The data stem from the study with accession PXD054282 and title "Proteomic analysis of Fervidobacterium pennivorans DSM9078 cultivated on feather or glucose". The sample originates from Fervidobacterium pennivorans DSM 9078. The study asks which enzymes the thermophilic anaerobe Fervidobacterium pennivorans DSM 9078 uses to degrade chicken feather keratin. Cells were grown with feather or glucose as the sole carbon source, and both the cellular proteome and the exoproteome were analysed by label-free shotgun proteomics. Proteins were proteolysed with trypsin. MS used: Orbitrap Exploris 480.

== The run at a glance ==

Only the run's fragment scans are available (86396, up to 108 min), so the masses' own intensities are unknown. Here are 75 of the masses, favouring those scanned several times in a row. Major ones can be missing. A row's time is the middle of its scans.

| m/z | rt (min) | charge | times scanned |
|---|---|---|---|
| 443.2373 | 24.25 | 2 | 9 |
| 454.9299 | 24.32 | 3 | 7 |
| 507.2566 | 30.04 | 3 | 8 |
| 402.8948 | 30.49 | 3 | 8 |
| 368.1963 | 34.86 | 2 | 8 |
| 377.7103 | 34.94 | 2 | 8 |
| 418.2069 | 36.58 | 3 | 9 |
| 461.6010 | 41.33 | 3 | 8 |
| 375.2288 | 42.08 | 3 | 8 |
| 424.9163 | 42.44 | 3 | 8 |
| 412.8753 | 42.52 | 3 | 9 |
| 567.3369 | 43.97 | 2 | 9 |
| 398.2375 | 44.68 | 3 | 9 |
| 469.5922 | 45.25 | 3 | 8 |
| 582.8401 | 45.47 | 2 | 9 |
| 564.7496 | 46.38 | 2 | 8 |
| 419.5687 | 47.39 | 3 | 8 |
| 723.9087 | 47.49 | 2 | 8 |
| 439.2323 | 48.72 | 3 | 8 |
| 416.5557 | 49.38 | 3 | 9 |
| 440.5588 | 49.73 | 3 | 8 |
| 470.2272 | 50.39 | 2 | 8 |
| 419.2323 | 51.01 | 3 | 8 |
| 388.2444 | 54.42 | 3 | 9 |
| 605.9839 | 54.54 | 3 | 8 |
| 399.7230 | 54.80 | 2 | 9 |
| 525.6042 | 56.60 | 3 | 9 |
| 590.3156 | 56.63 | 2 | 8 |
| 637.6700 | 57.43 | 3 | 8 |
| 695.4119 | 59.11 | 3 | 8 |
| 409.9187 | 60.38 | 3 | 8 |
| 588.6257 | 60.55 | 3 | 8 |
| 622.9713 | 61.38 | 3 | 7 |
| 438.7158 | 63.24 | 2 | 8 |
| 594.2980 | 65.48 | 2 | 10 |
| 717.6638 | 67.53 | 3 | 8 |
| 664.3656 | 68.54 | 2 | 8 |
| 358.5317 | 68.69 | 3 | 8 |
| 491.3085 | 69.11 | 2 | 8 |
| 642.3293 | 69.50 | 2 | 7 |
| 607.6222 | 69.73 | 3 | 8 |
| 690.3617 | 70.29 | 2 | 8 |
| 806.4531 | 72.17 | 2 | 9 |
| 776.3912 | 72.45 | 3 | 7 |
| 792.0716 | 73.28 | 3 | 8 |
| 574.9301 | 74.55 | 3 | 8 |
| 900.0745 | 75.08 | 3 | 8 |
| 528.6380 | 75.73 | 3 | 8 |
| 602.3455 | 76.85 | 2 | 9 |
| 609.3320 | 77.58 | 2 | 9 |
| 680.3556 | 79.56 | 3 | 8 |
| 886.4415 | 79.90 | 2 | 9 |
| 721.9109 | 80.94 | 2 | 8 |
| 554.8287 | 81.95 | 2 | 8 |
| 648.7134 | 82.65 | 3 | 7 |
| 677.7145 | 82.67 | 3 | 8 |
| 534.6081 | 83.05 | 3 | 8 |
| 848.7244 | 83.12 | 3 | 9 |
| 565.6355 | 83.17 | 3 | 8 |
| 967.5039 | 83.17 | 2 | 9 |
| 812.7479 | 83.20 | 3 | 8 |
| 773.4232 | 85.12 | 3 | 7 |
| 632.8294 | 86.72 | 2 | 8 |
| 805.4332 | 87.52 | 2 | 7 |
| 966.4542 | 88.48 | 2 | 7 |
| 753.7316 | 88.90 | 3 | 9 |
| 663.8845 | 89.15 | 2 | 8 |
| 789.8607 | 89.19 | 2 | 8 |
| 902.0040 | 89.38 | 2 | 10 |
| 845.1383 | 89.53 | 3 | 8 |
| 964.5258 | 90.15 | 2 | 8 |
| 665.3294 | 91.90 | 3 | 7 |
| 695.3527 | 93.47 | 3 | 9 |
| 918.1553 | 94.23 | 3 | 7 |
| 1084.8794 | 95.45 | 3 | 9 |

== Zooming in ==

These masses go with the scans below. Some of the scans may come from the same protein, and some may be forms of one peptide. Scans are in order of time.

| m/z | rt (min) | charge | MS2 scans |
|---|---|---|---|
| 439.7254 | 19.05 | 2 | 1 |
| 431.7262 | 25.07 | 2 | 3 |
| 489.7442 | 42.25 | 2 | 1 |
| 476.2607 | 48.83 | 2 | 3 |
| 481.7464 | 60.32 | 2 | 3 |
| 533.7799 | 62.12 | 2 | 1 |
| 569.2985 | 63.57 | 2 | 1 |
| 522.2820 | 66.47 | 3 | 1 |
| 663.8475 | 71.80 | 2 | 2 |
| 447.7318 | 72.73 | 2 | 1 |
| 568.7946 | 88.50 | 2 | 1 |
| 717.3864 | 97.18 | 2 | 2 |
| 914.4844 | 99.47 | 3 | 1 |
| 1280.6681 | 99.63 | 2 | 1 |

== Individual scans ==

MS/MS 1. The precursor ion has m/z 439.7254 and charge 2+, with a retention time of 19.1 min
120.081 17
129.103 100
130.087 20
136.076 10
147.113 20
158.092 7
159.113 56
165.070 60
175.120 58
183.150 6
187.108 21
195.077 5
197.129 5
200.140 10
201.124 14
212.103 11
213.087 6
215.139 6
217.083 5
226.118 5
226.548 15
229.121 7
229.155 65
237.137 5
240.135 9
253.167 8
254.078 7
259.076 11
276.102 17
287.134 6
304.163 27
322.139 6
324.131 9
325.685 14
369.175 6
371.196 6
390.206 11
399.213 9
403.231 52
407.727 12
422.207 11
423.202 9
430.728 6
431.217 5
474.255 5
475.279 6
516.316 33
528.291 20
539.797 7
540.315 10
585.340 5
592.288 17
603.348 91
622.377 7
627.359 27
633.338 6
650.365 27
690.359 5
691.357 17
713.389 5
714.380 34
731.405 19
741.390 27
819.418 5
Matched peaks:
y5 603.348
y1 175.120
y3 403.231
y6-NH3 714.380
y4 516.316
y2 304.163
y6 731.405
b2 276.102
precursor-CH4SO^2+ 407.727
b2-CH4SO 212.103
b2-NH3 259.076
y1-NH3 158.092
y2-NH3 287.134
y5-H2O 585.340
ID: M(ox)QSIVER - secure
Protein: Uncharacterized stress-induced protein (Ferpe_1961, H9UER6)

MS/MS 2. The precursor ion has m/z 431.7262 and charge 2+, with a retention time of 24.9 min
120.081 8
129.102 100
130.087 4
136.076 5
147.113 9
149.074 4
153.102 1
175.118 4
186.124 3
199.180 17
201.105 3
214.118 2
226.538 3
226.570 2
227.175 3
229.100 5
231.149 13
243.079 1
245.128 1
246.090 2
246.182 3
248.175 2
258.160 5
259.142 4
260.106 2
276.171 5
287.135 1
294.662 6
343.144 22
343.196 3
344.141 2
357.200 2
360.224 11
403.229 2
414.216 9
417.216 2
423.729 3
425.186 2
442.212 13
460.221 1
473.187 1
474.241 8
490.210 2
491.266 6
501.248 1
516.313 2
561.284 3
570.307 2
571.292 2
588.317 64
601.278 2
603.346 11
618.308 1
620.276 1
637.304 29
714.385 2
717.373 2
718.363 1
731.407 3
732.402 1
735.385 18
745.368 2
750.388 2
Against scan 1, the neutral mass is about 16.00 Da lighter. Recurring here: that scan's y1, y3, y4, y5 and y6. Moved by the same mass: that scan's b2 to 260.106.
Matched peaks:
b4-H2O 442.212
y5 603.346
y1 175.118
y6 731.407
y3 403.229
b2 260.106
y6-H2O^2+ 357.200
y4 516.313
b4 460.221
b2-NH3 243.079
y2-NH3 287.135
ID: MQSIVER - probable
Protein: Uncharacterized stress-induced protein (Ferpe_1961, H9UER6)
Another precursor seems to contribute: KFPMNVK, charge 2, m/z 432.24; its peaks: y1 147.113, y2 246.182, b2 276.171, y3 360.224, y4 491.266, y5 588.317, b5 618.308, b6 717.373, y6 735.385

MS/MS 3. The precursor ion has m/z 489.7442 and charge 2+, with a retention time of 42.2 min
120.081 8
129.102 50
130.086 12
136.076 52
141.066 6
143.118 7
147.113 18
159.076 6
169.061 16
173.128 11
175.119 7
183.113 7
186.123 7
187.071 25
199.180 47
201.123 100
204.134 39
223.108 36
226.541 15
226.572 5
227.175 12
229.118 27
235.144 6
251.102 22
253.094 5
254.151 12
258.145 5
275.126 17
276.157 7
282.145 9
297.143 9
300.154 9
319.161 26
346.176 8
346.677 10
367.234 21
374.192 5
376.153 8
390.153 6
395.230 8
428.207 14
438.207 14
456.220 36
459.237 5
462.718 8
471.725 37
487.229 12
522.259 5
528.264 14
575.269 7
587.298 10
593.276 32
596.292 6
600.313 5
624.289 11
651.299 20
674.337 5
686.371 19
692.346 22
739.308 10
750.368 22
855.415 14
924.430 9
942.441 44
Matched peaks:
a2 201.123
y1-H2O 129.102
b2 229.118
y6 750.368
y5 651.299
y6-CH4SO 686.371
y1 147.113
y1-NH3 130.086
y2 276.157
y2-H2O 258.145
y4 522.259
ID: DLVEM(ox)VEK - secure
Protein: Uncharacterized stress-induced protein (Ferpe_1961, H9UER6)

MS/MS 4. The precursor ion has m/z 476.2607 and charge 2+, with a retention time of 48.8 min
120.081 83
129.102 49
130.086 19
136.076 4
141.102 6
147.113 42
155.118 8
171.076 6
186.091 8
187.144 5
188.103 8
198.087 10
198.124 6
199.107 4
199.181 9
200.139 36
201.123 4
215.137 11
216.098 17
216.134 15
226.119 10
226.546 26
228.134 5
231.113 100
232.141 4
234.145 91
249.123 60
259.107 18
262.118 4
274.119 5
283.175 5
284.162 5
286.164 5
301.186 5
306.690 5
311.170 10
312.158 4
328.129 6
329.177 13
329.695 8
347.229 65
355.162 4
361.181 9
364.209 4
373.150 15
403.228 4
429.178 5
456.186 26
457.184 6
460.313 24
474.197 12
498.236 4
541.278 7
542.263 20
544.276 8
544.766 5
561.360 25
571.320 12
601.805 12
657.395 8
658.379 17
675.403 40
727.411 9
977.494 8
Matched peaks:
y2 234.145
imm F 120.081
y3 347.229
a2 249.123
y1-H2O 129.102
y1 147.113
y6 675.403
y5 561.360
y4 460.313
y1-NH3 130.086
b2-H2O 259.107
NT internal 216.098
y6-NH3 658.379
y2-H2O 216.134
b3-H2O 373.150
b4-H2O 474.197
TI internal 215.137
NT-H2O internal 198.087
NT-CO internal 188.103
y6-NH3^2+ 329.695
y6-H2O 657.395
TI-CO internal 187.144
y7-NH3^2+ 403.228
FN internal 262.118
LS internal 201.123
ID: EFNTILSK - secure
Protein: Uncharacterized stress-induced protein (Ferpe_1961, H9UER6)

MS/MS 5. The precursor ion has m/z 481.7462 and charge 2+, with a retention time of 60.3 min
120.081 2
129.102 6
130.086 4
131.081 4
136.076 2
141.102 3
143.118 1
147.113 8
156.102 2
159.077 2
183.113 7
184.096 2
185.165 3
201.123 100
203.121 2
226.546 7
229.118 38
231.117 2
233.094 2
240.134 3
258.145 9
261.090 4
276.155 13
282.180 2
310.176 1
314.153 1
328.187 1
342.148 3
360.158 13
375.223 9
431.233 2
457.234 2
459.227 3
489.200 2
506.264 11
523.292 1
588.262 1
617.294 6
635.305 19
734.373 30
Compared with scan 3, the neutral mass is about 16.00 Da lighter. Shared peaks include that scan's b2, y1 and y2. Moved by the same mass: scan 3's y4 to 506.264, y5 to 635.305, y6 to 734.373.
Matched peaks:
a2 201.123
b2 229.118
y6 734.373
y5 635.305
y2 276.155
VEM internal 360.158
y4 506.264
y2-H2O 258.145
y3 375.223
y1 147.113
y1-H2O 129.102
y5-H2O 617.294
EM internal 261.090
y1-NH3 130.086
VEM-H2O internal 342.148
VEMV internal 459.227
EMVE internal 489.200
MV internal 231.117
MV-CO internal 203.121
b4 457.234
EM-CO internal 233.094
b3-H2O 310.176
b3 328.187
ID: DLVEMVEK - secure
Protein: Uncharacterized stress-induced protein (Ferpe_1961, H9UER6)

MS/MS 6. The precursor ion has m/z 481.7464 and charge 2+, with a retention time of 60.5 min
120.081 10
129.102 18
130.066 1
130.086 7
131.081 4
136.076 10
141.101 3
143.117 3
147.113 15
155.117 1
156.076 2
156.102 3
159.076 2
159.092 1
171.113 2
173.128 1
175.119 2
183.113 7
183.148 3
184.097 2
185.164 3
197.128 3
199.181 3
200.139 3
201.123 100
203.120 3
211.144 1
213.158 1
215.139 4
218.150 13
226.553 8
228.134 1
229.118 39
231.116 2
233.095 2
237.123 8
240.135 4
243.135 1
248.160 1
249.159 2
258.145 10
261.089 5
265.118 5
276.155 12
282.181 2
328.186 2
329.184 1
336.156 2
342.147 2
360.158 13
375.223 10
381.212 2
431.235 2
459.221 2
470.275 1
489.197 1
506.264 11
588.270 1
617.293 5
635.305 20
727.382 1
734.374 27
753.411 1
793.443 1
Same precursor as scan 5 and at about the same time. Shared peaks include scan 5's b2, b3, y1, y2, y3, y4, y5 and y6.
Matched peaks:
a2 201.123
b2 229.118
y6 734.374
y5 635.305
y1-H2O 129.102
y1 147.113
VEM internal 360.158
y2 276.155
y4 506.264
y2-H2O 258.145
y3 375.223
y1-NH3 130.086
y5-H2O 617.293
EM internal 261.089
MV-CO internal 203.120
LV-CO internal 185.164
VEM-H2O internal 342.147
MV internal 231.116
EM-CO internal 233.095
b3 328.186
EMVE internal 489.197
b5 588.270
LV internal 213.158
ID: DLVEMVEK - secure
Protein: Uncharacterized stress-induced protein (Ferpe_1961, H9UER6)

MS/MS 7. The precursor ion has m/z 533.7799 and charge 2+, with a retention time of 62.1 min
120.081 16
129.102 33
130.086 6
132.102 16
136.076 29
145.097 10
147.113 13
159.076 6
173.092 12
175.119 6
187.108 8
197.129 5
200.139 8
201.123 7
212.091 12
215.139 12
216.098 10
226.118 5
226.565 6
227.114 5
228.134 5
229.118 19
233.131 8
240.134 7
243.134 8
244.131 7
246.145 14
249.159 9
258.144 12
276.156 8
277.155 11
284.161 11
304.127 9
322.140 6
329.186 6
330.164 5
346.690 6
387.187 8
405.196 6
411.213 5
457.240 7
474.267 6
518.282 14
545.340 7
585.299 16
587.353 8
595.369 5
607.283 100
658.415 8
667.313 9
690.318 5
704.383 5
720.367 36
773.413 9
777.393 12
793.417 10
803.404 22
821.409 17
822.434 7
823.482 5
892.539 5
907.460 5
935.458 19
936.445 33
Matched peaks:
b5 607.283
b6 720.367
b7-H2O 803.404
y2-NH3 229.118
b8 935.458
b7 821.409
y1 132.102
imm F 120.081
y2 246.145
a7 793.417
a8 907.460
b2-NH3 227.114
y2-H2O 228.134
y3-NH3 330.164
b7^2+ 411.213
ID: SRFTDITNL - secure
Protein: Uncharacterized stress-induced protein (Ferpe_1961, H9UER6)

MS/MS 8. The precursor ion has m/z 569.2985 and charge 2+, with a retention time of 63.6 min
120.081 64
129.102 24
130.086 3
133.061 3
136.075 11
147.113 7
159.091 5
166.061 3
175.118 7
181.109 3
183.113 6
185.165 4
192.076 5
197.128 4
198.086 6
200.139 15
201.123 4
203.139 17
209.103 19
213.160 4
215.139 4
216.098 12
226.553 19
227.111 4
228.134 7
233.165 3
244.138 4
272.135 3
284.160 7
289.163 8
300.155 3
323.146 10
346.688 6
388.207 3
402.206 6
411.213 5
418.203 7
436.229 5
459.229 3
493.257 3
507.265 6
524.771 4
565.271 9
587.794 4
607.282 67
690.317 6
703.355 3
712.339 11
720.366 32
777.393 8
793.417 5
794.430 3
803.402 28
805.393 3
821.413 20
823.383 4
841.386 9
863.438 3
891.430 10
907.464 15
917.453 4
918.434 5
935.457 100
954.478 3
Against scan 7, this peptide measures about 71.04 Da heavier. Shared peaks include that scan's b5, b6, b7, b7^2+ and b8. Shifted by that mass: scan 7's y1 to 203.139 (y2 here).
Matched peaks:
b8 935.457
b5 607.282
imm F 120.081
b6 720.366
b7-H2O 803.402
b7 821.413
y2 203.139
NL-CO internal 200.139
a8 907.464
TN internal 216.098
NL internal 228.134
b7-H2O^2+ 402.206
TN-H2O internal 198.086
b7^2+ 411.213
b8-NH3 918.434
a7 793.417
b2-NH3 227.111
IT-H2O internal 197.128
IT internal 215.139
b9^2+ 524.771
b8-H2O 917.453
b2 244.138
y3-NH3 300.155
b8-H2O^2+ 459.229
ID: SRFTDITNLA - secure
Protein: Uncharacterized stress-induced protein (Ferpe_1961, H9UER6)

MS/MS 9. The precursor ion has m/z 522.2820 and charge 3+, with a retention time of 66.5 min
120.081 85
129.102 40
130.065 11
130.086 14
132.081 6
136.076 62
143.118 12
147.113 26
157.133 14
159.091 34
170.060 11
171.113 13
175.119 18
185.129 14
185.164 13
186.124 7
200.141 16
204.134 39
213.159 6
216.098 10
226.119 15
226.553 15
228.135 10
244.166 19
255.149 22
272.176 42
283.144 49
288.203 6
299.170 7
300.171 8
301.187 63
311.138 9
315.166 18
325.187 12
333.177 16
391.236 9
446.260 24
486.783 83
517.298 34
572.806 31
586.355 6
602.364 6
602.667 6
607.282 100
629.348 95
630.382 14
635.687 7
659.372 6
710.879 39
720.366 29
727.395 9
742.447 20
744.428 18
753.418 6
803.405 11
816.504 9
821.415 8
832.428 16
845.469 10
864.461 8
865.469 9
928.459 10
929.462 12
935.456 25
Compared with scan 8, the neutral mass is about 427.24 Da heavier. Recurring here: scan 8's b5, b6, b7 and b8. Moved by the same mass: that scan's y2 to 630.382 (y6 here).
Matched peaks:
b5 607.282
imm F 120.081
y1-H2O 129.102
y2 204.134
y5 517.298
b6 720.366
y1 147.113
b8 935.456
y4 446.260
y7 744.428
y3-H2O 315.166
y3 333.177
y1-NH3 130.086
y6 630.382
b7-H2O 803.405
y8 845.469
y7-NH3 727.395
b7 821.415
y2-H2O 186.124
NLA internal 299.170
ID: SRFTDITNLALEGK - secure
Protein: Uncharacterized stress-induced protein (Ferpe_1961, H9UER6)

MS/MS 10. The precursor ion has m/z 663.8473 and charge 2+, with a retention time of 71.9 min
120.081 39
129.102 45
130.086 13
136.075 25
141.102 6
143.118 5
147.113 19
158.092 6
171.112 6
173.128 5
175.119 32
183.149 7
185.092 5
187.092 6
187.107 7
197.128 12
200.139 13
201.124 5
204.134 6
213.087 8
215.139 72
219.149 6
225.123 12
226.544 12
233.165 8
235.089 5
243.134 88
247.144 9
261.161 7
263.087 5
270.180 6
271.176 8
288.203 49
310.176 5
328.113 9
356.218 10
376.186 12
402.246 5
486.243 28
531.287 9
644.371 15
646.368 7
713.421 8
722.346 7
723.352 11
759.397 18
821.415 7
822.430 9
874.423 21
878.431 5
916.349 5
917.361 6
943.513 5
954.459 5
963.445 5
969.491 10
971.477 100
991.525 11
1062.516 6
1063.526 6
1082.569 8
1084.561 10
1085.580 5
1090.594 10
Matched peaks:
y8 971.477
b2 243.134
a2 215.139
y1 175.119
y8^2+ 486.243
y7 874.423
y6 759.397
y5 644.371
b2-H2O 225.123
y9 1084.561
b3 356.218
PDD internal 328.113
y4 531.287
PD internal 213.087
y1-NH3 158.092
y3 402.246
PD-CO internal 185.092
y8-NH3 954.459
ID: ELLPDDIELNR - secure
Protein: Uncharacterized stress-induced protein (Ferpe_1961, H9UER6)

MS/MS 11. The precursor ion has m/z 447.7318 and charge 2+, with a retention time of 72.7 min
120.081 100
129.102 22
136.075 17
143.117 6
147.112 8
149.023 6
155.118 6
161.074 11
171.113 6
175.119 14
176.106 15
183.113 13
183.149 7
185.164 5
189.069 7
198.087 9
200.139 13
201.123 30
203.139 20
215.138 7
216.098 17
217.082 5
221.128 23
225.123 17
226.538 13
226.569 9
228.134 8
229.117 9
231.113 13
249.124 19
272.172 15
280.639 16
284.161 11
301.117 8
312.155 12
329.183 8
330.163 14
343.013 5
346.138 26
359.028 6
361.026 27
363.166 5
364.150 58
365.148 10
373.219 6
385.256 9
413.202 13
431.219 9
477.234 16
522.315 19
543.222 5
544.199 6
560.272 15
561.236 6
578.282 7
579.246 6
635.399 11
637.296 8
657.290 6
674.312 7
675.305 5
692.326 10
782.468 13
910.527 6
Compared with scan 8, the neutral mass is about 243.13 Da lighter. Recurring here: that scan's y2. Shifted by that mass: that scan's b5 to 364.150 (b3 here), b6 to 477.234 (b4 here), b7 to 578.282 (b5 here), b8 to 692.326 (b6 here).
Matched peaks:
imm F 120.081
b3 364.150
b3-H2O 346.138
a2 221.128
y2 203.139
b2 249.124
b4 477.234
b5-H2O 560.272
TDI internal 330.163
b2-H2O 231.113
TDI-H2O internal 312.155
b6 692.326
ITN internal 329.183
b5 578.282
b6-H2O 674.312
b6-NH3 675.305
ID: FTDITNLA - probable
Protein: Uncharacterized stress-induced protein (Ferpe_1961, H9UER6)

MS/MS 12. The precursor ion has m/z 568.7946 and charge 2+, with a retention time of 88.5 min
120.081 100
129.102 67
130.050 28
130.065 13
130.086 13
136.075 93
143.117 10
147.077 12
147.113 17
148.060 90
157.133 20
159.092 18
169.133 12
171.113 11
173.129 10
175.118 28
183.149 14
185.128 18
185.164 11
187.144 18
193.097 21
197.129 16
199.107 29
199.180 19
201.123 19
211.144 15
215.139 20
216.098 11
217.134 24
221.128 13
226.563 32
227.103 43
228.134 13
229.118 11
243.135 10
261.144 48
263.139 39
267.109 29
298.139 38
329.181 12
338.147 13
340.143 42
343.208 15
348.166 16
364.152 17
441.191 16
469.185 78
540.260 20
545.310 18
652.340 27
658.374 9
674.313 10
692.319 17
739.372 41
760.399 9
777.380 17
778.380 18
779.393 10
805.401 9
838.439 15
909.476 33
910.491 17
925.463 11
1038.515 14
Matched peaks:
imm F 120.081
y1 148.060
y2 261.144
y1-H2O 130.050
b6 692.319
b3 364.152
a2 221.128
ITN internal 329.181
b6-H2O 674.313
y2-H2O 243.135
b7 805.401
ID: FTDITNLALE - secure
Protein: Uncharacterized stress-induced protein (Ferpe_1961, H9UER6)

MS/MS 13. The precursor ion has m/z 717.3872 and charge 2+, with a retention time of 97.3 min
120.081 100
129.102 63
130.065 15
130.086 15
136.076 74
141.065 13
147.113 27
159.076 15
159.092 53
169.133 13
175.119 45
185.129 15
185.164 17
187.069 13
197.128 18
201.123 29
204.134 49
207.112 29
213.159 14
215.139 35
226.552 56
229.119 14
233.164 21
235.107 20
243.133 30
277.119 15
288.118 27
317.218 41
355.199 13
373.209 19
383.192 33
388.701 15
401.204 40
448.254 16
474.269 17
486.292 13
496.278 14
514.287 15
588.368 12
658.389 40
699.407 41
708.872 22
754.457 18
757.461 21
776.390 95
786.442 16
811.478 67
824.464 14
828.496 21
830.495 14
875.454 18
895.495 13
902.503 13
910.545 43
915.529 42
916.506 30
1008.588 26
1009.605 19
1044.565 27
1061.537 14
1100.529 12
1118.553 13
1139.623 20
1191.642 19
Matched peaks:
imm F 120.081
b7 776.390
y8-NH3 811.478
y1 175.119
y9 915.529
y6 658.389
a2 215.139
b2 243.133
ESA internal 288.118
y10 1044.565
precursor-NH3^2+ 708.872
y8 828.496
y7 757.461
y11 1191.642
y4 474.269
ID: ELFESAVALIADR - secure
Protein: Uncharacterized stress-induced protein (Ferpe_1961, H9UER6)
Another precursor seems to contribute: LPSREQLLAMVVGGIQAPIR, charge 3, m/z 716.75; its peaks: y7 754.457, b7 824.464, y9 910.545, b9 1008.588, b10 1139.623

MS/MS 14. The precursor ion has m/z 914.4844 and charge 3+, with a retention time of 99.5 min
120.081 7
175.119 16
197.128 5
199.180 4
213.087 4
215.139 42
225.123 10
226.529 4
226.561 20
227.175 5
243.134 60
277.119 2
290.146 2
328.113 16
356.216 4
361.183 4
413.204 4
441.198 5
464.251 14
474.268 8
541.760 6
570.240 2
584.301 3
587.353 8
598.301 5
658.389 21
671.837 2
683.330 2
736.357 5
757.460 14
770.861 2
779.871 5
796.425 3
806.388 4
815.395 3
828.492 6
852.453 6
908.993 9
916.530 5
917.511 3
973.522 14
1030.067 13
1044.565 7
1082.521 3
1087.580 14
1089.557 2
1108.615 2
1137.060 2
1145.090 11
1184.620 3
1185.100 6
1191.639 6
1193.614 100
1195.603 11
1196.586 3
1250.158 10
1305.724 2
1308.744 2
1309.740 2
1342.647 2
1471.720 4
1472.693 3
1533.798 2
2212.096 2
Relative to scan 13, this peptide measures about 1307.67 Da heavier. Recurring here: that scan's b2, y1, y4, y6, y7, y8, y10 and y11.
Matched peaks:
y21^2+ 1193.614
b2 243.134
a2 215.139
y6 658.389
y1 175.119
PDD internal 328.113
y7 757.460
y19^2+ 1087.580
y17^2+ 973.522
y18^2+ 1030.067
y20^2+ 1145.090
b2-H2O 225.123
y22^2+ 1250.158
y16^2+ 908.993
y5 587.353
y4 474.268
imm F 120.081
y10 1044.565
y21-NH3^2+ 1185.100
y8 828.492
y11 1191.639
y15^2+ 852.453
LPDD internal 441.198
LL internal 227.175
PD internal 213.087
b3 356.216
y3 361.183
LL-CO internal 199.180
y21-H2O^2+ 1184.620
FE internal 277.119
PDDIE internal 570.240
y2 290.146
b13-NH3 1533.798
b6 683.330
ID: ELLPDDIELNRELFESAVALIADR - secure
Protein: Uncharacterized stress-induced protein (Ferpe_1961, H9UER6)

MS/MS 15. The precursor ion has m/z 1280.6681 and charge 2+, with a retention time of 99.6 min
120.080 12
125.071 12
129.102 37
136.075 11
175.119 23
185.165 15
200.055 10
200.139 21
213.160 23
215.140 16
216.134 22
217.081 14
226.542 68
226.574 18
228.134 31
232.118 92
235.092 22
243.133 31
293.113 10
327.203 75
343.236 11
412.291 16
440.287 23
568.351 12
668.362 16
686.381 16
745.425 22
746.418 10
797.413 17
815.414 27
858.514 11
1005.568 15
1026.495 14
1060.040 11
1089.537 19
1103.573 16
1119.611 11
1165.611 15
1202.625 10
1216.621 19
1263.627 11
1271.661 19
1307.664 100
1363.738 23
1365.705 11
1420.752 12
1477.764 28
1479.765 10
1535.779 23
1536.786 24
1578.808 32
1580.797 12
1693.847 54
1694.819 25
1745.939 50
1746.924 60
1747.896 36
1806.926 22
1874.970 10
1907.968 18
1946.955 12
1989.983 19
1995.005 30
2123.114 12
Matched peaks:
y15 1745.939
b2 243.133
b7 815.414
y13 isotope 1536.786
y1 175.119
y11 1363.738
y13 1535.779
y6 745.425
y17 1989.983
precursor-H2O^2+ 1271.661
b7-H2O 797.413
a2 215.140
b6 686.381
b6-H2O 668.362
y8 1005.568
imm F 120.080
y9 1119.611
y7 858.514
y16 1874.970
ID: ELLSKDEPIGDMLNFISQEILR - secure
Protein: Uncharacterized stress-induced protein (Ferpe_1961, H9UER6)

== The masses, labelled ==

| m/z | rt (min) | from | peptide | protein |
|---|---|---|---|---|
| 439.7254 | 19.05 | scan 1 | M(ox)QSIVER | Uncharacterized stress-induced protein (H9UER6) |
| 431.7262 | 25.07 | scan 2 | MQSIVER | Uncharacterized stress-induced protein (H9UER6) |
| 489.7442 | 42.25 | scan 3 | DLVEM(ox)VEK | Uncharacterized stress-induced protein (H9UER6) |
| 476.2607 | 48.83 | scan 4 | EFNTILSK | Uncharacterized stress-induced protein (H9UER6) |
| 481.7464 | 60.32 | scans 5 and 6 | DLVEMVEK | Uncharacterized stress-induced protein (H9UER6) |
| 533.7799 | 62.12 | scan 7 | SRFTDITNL | Uncharacterized stress-induced protein (H9UER6) |
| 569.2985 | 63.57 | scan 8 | SRFTDITNLA | Uncharacterized stress-induced protein (H9UER6) |
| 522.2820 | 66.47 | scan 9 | SRFTDITNLALEGK | Uncharacterized stress-induced protein (H9UER6) |
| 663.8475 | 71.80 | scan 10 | ELLPDDIELNR | Uncharacterized stress-induced protein (H9UER6) |
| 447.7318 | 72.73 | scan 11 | FTDITNLA | Uncharacterized stress-induced protein (H9UER6) |
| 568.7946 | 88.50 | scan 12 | FTDITNLALE | Uncharacterized stress-induced protein (H9UER6) |
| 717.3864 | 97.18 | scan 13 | ELFESAVALIADR | Uncharacterized stress-induced protein (H9UER6) |
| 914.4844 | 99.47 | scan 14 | ELLPDDIELNRELFESAVALIADR | Uncharacterized stress-induced protein (H9UER6) |
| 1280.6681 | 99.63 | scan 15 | ELLSKDEPIGDMLNFISQEILR | Uncharacterized stress-induced protein (H9UER6) |

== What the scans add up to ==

- Scans 1, 2, 3, 4, 5, 6, 7, 8, 9, 10, 11, 12, 13, 14 and 15: 12 peptides of Uncharacterized stress-induced protein (Ferpe_1961, H9UER6). These scans cover residues 156-170, 192-215 and 234-277 of its 291 residues.